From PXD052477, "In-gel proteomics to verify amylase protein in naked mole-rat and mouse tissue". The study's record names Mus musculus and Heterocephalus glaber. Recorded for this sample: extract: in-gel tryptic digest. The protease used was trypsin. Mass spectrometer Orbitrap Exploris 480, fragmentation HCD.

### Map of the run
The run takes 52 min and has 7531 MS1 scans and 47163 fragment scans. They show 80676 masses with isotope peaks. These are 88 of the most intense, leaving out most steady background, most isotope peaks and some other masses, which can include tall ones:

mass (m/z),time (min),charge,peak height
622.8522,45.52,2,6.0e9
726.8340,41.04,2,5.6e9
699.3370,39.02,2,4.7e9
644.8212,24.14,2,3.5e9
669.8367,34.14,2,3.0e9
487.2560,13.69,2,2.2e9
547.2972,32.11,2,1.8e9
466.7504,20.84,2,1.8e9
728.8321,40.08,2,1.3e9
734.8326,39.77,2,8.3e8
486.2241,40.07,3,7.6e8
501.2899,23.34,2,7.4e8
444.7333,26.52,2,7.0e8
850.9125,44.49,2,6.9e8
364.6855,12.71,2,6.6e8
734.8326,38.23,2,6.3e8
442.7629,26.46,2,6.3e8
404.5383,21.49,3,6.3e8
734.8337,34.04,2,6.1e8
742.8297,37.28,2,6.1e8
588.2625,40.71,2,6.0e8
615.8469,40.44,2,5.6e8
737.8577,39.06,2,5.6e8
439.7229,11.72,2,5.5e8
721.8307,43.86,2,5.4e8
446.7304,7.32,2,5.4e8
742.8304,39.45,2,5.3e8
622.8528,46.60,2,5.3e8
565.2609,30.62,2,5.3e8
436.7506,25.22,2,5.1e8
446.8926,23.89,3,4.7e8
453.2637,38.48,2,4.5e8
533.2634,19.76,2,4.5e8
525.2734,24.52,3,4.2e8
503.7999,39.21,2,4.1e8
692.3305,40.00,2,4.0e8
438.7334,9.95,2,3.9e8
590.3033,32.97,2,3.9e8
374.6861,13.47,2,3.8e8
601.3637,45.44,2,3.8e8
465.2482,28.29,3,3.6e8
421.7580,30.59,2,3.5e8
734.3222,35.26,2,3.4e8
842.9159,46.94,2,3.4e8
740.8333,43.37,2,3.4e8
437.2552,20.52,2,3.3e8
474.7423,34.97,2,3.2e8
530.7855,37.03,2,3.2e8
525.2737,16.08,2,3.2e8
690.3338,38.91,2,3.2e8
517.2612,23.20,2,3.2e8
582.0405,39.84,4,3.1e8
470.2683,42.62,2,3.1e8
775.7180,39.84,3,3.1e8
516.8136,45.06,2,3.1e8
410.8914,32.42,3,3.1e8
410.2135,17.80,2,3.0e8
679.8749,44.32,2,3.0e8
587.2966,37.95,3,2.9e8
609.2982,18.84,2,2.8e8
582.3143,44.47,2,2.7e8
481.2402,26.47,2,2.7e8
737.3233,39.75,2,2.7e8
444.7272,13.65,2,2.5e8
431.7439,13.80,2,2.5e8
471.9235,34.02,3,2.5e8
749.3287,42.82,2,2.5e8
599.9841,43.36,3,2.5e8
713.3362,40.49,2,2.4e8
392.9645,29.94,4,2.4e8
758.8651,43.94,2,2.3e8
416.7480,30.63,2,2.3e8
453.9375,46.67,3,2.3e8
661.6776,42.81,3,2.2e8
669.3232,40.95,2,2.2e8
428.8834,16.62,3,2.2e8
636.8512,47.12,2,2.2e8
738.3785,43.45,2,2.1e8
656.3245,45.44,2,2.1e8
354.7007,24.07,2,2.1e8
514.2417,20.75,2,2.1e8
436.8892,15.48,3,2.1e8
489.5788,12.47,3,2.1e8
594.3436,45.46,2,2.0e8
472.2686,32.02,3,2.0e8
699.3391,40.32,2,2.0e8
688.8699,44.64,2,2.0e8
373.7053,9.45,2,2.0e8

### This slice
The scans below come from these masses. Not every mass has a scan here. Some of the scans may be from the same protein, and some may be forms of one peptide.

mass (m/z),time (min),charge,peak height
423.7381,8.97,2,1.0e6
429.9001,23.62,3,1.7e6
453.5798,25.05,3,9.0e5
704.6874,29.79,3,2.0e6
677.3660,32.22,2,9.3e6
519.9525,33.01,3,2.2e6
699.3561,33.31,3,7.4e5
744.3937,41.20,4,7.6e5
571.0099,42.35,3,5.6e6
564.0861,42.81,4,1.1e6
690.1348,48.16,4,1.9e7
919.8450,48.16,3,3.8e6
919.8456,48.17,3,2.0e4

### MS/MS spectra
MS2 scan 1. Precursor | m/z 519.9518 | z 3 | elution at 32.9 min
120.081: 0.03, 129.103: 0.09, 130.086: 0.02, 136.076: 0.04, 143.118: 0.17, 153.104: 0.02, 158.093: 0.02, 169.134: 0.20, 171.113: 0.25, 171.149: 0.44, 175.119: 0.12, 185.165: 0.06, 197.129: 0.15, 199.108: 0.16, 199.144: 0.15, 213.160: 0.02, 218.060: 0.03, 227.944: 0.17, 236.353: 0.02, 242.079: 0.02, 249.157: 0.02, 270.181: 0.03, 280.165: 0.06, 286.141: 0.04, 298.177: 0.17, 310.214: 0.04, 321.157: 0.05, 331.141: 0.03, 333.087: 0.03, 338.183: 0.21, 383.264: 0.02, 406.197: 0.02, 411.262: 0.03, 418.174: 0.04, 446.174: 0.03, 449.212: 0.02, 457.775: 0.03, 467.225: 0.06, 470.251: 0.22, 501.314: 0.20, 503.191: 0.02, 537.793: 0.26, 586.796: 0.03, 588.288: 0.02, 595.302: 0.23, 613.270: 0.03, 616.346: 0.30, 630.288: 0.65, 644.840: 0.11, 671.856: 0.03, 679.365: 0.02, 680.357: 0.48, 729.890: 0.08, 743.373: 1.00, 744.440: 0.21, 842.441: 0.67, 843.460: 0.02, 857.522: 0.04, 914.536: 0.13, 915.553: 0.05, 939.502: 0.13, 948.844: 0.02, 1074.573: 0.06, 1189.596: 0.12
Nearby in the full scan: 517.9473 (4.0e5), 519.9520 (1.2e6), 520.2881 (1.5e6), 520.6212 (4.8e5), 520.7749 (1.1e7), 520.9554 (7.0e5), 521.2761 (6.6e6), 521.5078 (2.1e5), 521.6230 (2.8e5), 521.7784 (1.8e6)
Proposed peptides:
* VVAVDC(cam)GIKN(deam)NVIR: firm, 98%
Explained peaks: 680.357 (y12^2) | 171.149 (a2) | 616.346 (y5) | 537.793 (y9^2) | 595.302 (y10^2) | 744.440 (y6) | 501.314 (y4) | 199.144 (b2) | 914.536 (y8) | 175.119 (y1) | 1189.596 (y10) | 644.840 (y11^2) | 729.890 (y13^2) | 1074.573 (y9) | 857.522 (y7) | 286.141 (internal-AVD) | 333.087 (internal-DC(cam)G) | 457.775 (y8^2) | 270.181 (b3) | 446.174 (internal-AVDC(cam)) | 331.141 (internal-C(cam)GI) | 586.796 (y10-NH3^2) | 158.093 (y1-NH3)

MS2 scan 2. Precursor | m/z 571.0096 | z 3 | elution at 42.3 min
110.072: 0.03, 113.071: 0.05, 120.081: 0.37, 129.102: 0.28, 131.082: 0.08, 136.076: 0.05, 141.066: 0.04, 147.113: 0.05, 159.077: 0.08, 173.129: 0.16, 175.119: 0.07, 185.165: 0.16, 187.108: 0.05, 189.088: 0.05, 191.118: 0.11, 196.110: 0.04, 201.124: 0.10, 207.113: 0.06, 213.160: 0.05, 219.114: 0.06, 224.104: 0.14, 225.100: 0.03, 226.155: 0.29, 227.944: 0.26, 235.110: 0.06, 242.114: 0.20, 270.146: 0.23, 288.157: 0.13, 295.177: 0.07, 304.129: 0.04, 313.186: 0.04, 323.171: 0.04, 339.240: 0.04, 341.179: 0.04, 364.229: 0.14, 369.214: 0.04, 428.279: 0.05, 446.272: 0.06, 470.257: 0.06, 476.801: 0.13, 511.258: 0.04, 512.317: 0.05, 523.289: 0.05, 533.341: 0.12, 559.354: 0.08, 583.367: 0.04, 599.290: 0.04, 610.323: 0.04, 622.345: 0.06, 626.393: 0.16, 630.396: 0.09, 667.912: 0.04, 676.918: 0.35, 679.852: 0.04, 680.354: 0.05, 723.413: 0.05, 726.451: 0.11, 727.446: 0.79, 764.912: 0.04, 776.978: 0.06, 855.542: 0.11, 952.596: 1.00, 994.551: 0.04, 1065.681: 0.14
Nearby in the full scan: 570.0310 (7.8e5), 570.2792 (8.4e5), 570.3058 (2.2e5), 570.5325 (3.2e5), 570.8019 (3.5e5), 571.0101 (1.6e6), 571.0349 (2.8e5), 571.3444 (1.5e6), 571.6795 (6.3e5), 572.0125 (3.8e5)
Proposed peptides:
* GTTVTSVLPKPALIASR: firm, 99%
Explained peaks: 952.596 (y9) | 727.446 (y7) | 676.918 (y13^2) | 226.155 (internal-PK) | 270.146 (internal-VTS-H2O) | 242.114 (b3-H2O) | 173.129 (internal-TV-CO) | 185.165 (internal-VL-CO) | 626.393 (y12^2) | 364.229 (y7^2) | 1065.681 (y10) | 476.801 (y9^2) | 288.157 (internal-VTS) | 533.341 (y10^2) | 726.451 (y14^2) | 855.542 (y8) | 201.124 (internal-TV) | 630.396 (y6) | 131.082 (a2) | 559.354 (y5) | 159.077 (b2) | 175.119 (y1) | 446.272 (y4) | 776.978 (y15^2) | 189.088 (internal-TS) | 213.160 (internal-VL) | 187.108 (internal-SV) | 428.279 (y8^2) | 141.066 (b2-H2O) | 341.179 (b4-H2O) | 339.240 (internal-LPK) | 667.912 (y13-H2O^2)

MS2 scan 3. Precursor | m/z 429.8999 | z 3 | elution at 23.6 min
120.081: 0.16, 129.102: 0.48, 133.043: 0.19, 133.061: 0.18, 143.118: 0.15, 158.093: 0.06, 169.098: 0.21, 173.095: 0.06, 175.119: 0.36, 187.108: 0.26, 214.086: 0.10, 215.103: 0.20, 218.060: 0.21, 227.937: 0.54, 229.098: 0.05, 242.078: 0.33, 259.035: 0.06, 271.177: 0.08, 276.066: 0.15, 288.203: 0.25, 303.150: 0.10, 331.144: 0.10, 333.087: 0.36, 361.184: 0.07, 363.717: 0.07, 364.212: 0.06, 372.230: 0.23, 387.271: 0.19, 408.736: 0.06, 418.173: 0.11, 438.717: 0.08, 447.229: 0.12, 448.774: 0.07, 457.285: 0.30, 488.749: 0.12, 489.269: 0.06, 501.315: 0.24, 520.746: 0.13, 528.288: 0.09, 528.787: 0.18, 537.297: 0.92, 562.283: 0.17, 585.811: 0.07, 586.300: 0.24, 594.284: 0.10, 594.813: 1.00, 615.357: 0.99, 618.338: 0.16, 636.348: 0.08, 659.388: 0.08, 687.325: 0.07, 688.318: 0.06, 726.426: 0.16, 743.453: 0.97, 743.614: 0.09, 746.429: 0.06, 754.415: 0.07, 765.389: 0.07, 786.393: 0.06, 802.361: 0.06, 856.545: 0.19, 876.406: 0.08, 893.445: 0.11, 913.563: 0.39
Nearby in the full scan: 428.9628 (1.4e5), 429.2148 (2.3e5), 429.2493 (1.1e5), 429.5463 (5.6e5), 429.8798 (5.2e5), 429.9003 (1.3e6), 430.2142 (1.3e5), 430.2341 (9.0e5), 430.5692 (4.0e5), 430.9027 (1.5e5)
Compared with scan 1, this peptide measures about 270.16 Da lighter. Recurring here: that scan's y1 and y4. Shifted by that mass, divided by the ion's charge: that scan's y13^2 to 594.813 (y10^2 here).
Proposed peptides:
* VDC(cam)GIKNNVIR: firm, 99%
Explained peaks: 594.813 (y10^2) | 615.357 (y5) | 743.453 (y6) | 537.297 (y9^2) | 913.563 (y8) | 175.119 (y1) | 333.087 (internal-DC(cam)G) | 457.285 (y8^2) | 187.108 (a2) | 288.203 (y2) | 586.300 (y10-NH3^2) | 501.315 (y4) | 372.230 (y6^2) | 218.060 (internal-C(cam)G) | 215.103 (b2) | 387.271 (y3) | 133.043 (imm. C(cam)) | 856.545 (y7) | 528.787 (y9-NH3^2) | 726.426 (y6-NH3) | 276.066 (internal-DC(cam)) | 331.144 (internal-C(cam)GI) | 271.177 (y2-NH3) | 363.717 (y6-NH3^2) | 448.774 (y8-NH3^2) | 585.811 (y10-H2O^2) | 158.093 (y1-NH3)

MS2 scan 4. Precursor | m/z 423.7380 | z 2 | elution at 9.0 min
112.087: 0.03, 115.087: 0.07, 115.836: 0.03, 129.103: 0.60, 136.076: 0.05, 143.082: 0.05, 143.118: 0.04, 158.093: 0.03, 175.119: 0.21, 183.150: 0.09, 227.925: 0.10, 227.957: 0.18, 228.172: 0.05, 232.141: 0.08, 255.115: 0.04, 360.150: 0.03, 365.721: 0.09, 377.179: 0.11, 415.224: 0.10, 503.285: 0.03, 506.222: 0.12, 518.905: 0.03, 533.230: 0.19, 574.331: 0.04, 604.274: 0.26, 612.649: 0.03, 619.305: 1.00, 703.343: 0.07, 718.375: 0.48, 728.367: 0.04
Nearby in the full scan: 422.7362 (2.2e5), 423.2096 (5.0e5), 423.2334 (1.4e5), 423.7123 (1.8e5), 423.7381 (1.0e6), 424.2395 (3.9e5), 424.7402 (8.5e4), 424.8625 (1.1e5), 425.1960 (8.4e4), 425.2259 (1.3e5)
Proposed peptides:
* KVLESDR: firm, 99%
Explained peaks: 619.305 (y5) | 718.375 (y6) | 175.119 (y1) | 506.222 (y4) | 377.179 (y3) | 415.224 (prec-NH3^2) | 228.172 (b2) | 360.150 (y3-NH3) | 158.093 (y1-NH3) | 112.087 (imm. R-NH3)

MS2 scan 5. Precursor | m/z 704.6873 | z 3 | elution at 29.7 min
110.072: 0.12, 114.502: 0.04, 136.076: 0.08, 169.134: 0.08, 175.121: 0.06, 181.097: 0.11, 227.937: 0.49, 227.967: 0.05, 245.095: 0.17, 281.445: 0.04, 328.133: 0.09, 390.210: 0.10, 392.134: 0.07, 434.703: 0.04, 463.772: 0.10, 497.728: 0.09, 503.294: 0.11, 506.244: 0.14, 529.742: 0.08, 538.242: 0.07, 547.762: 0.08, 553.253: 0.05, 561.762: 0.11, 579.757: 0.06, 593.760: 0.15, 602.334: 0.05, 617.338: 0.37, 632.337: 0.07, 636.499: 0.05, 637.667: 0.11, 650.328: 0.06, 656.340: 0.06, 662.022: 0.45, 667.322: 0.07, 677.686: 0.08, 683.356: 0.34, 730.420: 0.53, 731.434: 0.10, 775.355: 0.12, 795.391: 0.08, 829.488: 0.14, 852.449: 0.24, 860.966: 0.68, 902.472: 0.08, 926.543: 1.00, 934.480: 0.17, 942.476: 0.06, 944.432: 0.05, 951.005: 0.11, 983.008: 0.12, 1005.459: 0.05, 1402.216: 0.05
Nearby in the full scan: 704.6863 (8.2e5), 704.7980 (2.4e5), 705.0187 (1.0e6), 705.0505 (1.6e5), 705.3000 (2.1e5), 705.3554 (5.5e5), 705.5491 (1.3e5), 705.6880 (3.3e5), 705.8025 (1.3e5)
Proposed peptides:
* M(ox)PM(ox)PNRGQNQPVLNITNR: firm, 99%
Explained peaks: 926.543 (y8) | 860.966 (y15^2) | 730.420 (y6) | 617.338 (y5) | 683.356 (prec-CH4SO^3) | 852.449 (y15-NH3^2) | 245.095 (b2) | 934.480 (y16^2) | 593.760 (b10^2) | 829.488 (y7) | 983.008 (y17^2) | 951.005 (y17-CH4SO^2) | 181.097 (b2-CH4SO) | 503.294 (y4) | 390.210 (y3) | 463.772 (y8^2) | 328.133 (b3-CH4SO) | 392.134 (b3) | 175.121 (y1)

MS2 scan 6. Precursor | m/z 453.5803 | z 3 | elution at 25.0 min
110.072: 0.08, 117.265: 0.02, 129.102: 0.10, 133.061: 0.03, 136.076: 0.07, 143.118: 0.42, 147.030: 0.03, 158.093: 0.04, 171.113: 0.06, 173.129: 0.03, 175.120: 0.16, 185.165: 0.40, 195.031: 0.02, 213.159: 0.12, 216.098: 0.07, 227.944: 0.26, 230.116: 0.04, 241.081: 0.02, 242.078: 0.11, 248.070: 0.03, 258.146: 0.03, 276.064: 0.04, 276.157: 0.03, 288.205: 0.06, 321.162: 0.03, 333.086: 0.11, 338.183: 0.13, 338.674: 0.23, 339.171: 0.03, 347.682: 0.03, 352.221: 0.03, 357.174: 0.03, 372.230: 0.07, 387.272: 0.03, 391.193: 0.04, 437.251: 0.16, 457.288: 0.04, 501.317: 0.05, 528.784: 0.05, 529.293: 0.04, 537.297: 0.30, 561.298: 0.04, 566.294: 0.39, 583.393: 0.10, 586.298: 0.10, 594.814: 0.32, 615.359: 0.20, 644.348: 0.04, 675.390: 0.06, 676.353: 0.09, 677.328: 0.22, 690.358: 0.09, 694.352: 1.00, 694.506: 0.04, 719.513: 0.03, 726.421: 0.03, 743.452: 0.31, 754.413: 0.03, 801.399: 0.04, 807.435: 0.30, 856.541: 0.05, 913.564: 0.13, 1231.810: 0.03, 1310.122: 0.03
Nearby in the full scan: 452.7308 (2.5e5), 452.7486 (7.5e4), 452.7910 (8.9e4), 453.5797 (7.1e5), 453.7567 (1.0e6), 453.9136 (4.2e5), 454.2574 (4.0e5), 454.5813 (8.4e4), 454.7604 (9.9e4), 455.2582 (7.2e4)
Against scan 3, this peptide measures about 71.04 Da heavier. The peaks in common include scan 3's y5, y6, y6^2, y7, y8, y8^2, y9^2 and y10^2.
Proposed peptides:
* AVDC(cam)GIKNNVIR: firm, 99%
Explained peaks: 143.118 (a2) | 594.814 (y10^2) | 743.452 (y6) | 537.297 (y9^2) | 615.359 (y5) | 175.120 (y1) | 913.564 (y8) | 333.086 (internal-DC(cam)G) | 586.298 (y10-NH3^2) | 372.230 (y6^2) | 171.113 (b2) | 288.205 (y2) | 501.317 (y4) | 856.541 (y7) | 528.784 (y9-NH3^2) | 158.093 (y1-NH3) | 457.288 (y8^2) | 644.348 (y11^2) | 387.272 (y3) | 726.421 (y6-NH3) | 258.146 (a3)

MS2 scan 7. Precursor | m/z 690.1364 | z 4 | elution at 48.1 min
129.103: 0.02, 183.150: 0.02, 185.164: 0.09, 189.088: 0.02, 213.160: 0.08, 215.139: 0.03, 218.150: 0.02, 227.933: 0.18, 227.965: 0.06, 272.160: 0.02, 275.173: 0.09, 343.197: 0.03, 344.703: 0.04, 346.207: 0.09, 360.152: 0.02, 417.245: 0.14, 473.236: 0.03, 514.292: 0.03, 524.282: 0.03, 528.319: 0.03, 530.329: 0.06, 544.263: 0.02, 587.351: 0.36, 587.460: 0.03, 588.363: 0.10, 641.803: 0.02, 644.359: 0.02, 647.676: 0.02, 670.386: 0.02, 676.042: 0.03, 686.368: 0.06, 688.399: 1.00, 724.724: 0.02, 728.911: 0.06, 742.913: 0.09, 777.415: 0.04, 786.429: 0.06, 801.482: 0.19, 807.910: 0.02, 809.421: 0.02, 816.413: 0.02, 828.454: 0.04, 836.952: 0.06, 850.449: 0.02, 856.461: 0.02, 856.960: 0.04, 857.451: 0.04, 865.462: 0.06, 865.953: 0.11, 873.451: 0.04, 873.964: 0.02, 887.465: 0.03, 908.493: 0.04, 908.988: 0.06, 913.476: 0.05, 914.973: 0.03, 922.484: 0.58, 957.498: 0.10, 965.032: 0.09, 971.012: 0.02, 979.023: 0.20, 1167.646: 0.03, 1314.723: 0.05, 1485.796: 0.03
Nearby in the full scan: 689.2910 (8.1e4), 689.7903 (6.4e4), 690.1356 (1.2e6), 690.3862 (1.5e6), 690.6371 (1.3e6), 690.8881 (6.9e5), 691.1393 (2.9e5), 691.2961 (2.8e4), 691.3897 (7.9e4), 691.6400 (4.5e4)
Proposed peptides:
* VLESDRKEPLFGISTGNLITGLAAGAK: firm, 99%
Explained peaks: 688.399 (y8) | 922.484 (b17^2) | 587.351 (y7) | 979.023 (b18^2) | 801.482 (y9) | 417.245 (y5) | 957.498 (b8) | 275.173 (y3) | 185.164 (a2) | 346.207 (y4) | 742.913 (b13^2) | 213.160 (b2) | 530.329 (y6) | 836.952 (b15^2) | 865.462 (b16^2) | 786.429 (b14^2) | 686.368 (b12^2) | 913.476 (b17-H2O^2) | 1314.723 (b11) | 344.703 (y8^2) | 777.415 (b14-H2O^2) | 828.454 (b7) | 856.960 (b16-NH3^2) | 528.319 (internal-PLFGI) | 1167.646 (b10) | 215.139 (internal-IT) | 343.197 (internal-TGLA) | 544.263 (b5) | 218.150 (y2) | 129.103 (y1-H2O) | 272.160 (internal-ITG) | 360.152 (internal-STGN) | 189.088 (internal-ST) | 670.386 (y8-H2O) | 856.461 (b16-H2O^2)

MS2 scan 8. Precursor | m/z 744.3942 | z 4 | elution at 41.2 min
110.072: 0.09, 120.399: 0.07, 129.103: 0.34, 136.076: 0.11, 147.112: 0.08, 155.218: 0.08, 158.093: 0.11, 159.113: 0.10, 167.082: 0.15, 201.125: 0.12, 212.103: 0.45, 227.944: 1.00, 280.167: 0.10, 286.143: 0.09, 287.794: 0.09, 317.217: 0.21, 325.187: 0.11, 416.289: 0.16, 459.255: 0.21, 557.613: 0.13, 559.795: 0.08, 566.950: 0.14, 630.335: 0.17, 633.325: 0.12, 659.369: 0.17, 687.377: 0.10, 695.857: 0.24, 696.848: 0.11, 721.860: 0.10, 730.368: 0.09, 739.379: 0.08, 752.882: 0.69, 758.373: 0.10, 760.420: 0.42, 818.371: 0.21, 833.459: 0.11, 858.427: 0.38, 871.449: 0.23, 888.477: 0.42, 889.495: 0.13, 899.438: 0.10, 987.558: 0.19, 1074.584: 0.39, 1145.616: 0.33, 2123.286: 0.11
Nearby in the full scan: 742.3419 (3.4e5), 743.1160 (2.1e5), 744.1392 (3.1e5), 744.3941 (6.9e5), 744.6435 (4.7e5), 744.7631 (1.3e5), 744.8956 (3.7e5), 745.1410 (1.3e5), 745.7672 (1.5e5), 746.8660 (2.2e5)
Proposed peptides:
* AM(ox)KEENVKTVLMNPNIASVQTNEVGLK selected as M+1: firm, 99%
Explained peaks: 752.882 (b13^2) | 212.103 (internal-NP) | 760.420 (y7) | 888.477 (y8) | 1074.584 (y10) | 858.427 (b15^2) | 129.103 (y1-H2O) | 1145.616 (y11) | 695.857 (b12^2) | 871.449 (y8-NH3) | 317.217 (y3) | 818.371 (b7) | 987.558 (y9) | 659.369 (y6) | 630.335 (b11^2) | 416.289 (y4) | 201.125 (internal-TV) | 833.459 (y23^3) | 325.187 (internal-PNI) | 159.113 (y3^2) | 147.112 (y1)

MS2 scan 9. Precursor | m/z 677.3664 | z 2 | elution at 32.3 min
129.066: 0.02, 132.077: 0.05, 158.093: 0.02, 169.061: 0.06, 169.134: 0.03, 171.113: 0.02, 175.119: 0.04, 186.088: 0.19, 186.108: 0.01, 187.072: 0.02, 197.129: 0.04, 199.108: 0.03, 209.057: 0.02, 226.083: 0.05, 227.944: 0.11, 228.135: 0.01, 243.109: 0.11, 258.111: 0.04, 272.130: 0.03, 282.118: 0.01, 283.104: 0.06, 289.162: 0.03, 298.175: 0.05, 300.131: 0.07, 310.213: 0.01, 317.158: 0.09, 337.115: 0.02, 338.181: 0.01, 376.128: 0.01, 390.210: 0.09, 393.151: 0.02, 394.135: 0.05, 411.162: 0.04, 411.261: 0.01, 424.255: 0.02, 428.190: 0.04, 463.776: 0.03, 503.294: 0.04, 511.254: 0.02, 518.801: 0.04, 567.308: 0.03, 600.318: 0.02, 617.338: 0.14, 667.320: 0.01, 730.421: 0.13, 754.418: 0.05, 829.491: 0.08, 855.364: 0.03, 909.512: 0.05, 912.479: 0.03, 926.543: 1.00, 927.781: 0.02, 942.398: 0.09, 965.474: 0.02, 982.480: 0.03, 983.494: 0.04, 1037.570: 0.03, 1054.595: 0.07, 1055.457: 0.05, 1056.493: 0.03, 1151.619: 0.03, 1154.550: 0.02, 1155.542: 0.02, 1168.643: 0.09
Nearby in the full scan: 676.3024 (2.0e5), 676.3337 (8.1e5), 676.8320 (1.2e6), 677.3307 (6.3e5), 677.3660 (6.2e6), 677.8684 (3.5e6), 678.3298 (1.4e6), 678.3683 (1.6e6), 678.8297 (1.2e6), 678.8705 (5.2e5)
Against scan 5, this peptide measures about 758.32 Da lighter. Recurring here: that scan's y1, y3, y4, y5, y6, y7, y8 and y8^2.
Proposed peptides:
* GQNQPVLNITNR: firm, 99%
Explained peaks: 926.543 (y8) | 186.088 (b2) | 617.338 (y5) | 730.421 (y6) | 243.109 (internal-QN) | 390.210 (y3) | 1168.643 (y10) | 829.491 (y7) | 300.131 (b3) | 1054.595 (y9) | 169.061 (b2-NH3) | 283.104 (b3-NH3) | 909.512 (y8-NH3) | 411.162 (b4-NH3) | 518.801 (y9-H2O^2) | 503.294 (y4) | 428.190 (b4) | 197.129 (internal-PV) | 175.119 (y1) | 1037.570 (y9-NH3) | 463.776 (y8^2) | 169.134 (internal-PV-CO) | 1151.619 (y10-NH3) | 289.162 (y2) | 158.093 (a2) | 424.255 (internal-PVLN) | 310.213 (internal-PVL) | 282.118 (b3-H2O) | 228.135 (internal-LN)

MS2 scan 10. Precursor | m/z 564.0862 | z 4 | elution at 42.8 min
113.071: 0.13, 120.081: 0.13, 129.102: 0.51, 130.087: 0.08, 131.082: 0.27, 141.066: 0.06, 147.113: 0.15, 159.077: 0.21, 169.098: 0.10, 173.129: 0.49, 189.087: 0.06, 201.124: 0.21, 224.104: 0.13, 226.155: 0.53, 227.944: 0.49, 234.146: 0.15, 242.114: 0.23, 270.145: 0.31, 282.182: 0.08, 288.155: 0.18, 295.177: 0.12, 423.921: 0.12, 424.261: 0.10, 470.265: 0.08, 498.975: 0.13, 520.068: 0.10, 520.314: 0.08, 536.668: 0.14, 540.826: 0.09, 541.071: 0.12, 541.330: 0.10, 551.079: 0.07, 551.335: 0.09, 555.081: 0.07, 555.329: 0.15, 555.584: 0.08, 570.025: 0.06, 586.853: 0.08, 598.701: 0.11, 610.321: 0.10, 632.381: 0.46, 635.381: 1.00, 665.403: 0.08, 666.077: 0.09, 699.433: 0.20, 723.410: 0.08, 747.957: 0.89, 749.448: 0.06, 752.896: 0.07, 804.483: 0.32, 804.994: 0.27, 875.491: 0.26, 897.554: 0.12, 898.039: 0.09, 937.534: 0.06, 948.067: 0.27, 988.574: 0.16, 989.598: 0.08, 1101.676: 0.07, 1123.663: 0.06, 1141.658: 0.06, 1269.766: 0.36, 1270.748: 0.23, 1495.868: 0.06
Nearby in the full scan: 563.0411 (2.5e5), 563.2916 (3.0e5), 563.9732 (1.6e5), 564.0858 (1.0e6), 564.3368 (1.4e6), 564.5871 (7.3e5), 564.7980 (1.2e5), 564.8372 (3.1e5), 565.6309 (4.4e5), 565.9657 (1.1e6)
Against scan 2, the neutral mass is about 542.31 Da heavier. Shared peaks include that scan's b2. Shifted by that mass, divided by the ion's charge: scan 2's y4 to 988.574 (y9 here), y5 to 1101.676 (y10 here), y7 to 1269.766 (y12 here), y7^2 to 635.381 (y12^2 here), y8^2 to 699.433 (y13^2 here).
Proposed peptides:
* GTTVTSVLPKPALIASRVEVSK: firm, 99%
Explained peaks: 635.381 (y12^2) | 747.957 (y14^2) | 226.155 (internal-PK) | 129.102 (y1-H2O) | 173.129 (internal-TV-CO) | 632.381 (y18^3) | 1269.766 (y12) | 804.483 (y15^2) | 270.145 (internal-VTS-H2O) | 131.082 (a2) | 948.067 (y18^2) | 875.491 (y8) | 242.114 (b3-H2O) | 159.077 (b2) | 201.124 (internal-TV) | 699.433 (y13^2) | 288.155 (internal-VTS) | 988.574 (y9) | 234.146 (y2) | 147.113 (y1) | 536.668 (y15^3) | 498.975 (y14^3) | 897.554 (y17^2) | 423.921 (y12^3) | 598.701 (y17^3) | 169.098 (internal-PA) | 551.335 (y10^2) | 130.087 (y1-NH3) | 665.403 (y19^3) | 586.853 (y11^2) | 282.182 (internal-PAL) | 1101.676 (y10) | 189.087 (internal-TS) | 141.066 (b2-H2O)

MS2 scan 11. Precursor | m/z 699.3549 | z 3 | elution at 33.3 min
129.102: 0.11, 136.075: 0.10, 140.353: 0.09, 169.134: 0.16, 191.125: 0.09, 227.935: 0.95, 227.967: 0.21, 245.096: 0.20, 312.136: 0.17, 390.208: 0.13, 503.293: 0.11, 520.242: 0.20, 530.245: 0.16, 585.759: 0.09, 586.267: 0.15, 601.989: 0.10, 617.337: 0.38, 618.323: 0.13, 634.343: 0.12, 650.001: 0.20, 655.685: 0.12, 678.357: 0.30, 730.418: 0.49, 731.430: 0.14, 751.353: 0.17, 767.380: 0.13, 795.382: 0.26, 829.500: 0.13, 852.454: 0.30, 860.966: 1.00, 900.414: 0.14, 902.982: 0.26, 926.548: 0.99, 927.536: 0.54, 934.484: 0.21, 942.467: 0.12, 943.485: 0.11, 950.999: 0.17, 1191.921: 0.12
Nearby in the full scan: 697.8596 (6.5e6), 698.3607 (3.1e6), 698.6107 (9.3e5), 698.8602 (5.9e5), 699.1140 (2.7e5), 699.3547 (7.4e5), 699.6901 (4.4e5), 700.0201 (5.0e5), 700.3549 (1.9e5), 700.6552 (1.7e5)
Compared with scan 5, the neutral mass is about 16.00 Da lighter. Shared peaks include that scan's b2, y3, y4, y5, y6, y7, y8 and y15^2. Shifted by that mass, divided by the ion's charge: scan 5's b10^2 to 585.759.
Proposed peptides:
* M(ox)PMPNRGQNQPVLNITNR: tentative, 50%
* MPM(ox)PNRGQNQPVLNITNR: speculative, 35%
Explained peaks for the leading candidate: 860.966 (y15^2) | 926.548 (y8) | 730.418 (y6) | 617.337 (y5) | 852.454 (y15-NH3^2) | 245.096 (b2) | 312.136 (b3-CH4SO) | 390.208 (y3) | 829.500 (y7) | 503.293 (y4) | 585.759 (b10^2)

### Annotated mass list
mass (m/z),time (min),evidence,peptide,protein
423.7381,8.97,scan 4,KVLESDR,CPS1
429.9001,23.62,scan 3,VDC(cam)GIKNNVIR,CPS1
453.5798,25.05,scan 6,AVDC(cam)GIKNNVIR,CPS1
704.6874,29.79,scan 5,M(ox)PM(ox)PNRGQNQPVLNITNR,CPS1
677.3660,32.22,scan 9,GQNQPVLNITNR,CPS1
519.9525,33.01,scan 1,VVAVDC(cam)GIKN(deam)NVIR,CPS1
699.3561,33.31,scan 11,M(ox)PMPNRGQNQPVLNITNR (site uncertain),CPS1
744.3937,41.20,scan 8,AM(ox)KEENVKTVLMNPNIASVQTNEVGLK selected as M+1,CPS1
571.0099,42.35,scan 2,GTTVTSVLPKPALIASR,CPS1
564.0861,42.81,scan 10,GTTVTSVLPKPALIASRVEVSK,CPS1
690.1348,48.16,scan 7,VLESDRKEPLFGISTGNLITGLAAGAK,CPS1
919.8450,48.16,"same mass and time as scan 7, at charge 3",VLESDRKEPLFGISTGNLITGLAAGAK,CPS1
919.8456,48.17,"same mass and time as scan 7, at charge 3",VLESDRKEPLFGISTGNLITGLAAGAK,CPS1

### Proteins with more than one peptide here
- Scans 1, 2, 3, 4, 5, 6, 7, 8, 9, 10 and 11: 10 peptides of Carbamoyl-phosphate synthase [ammonia], mitochondrial (CPS1, A0A0P6J923, Heterocephalus glaber). These scans cover residues 221-234, 281-308, 312-329, 404-425 and 452-478 of its 1501 residues.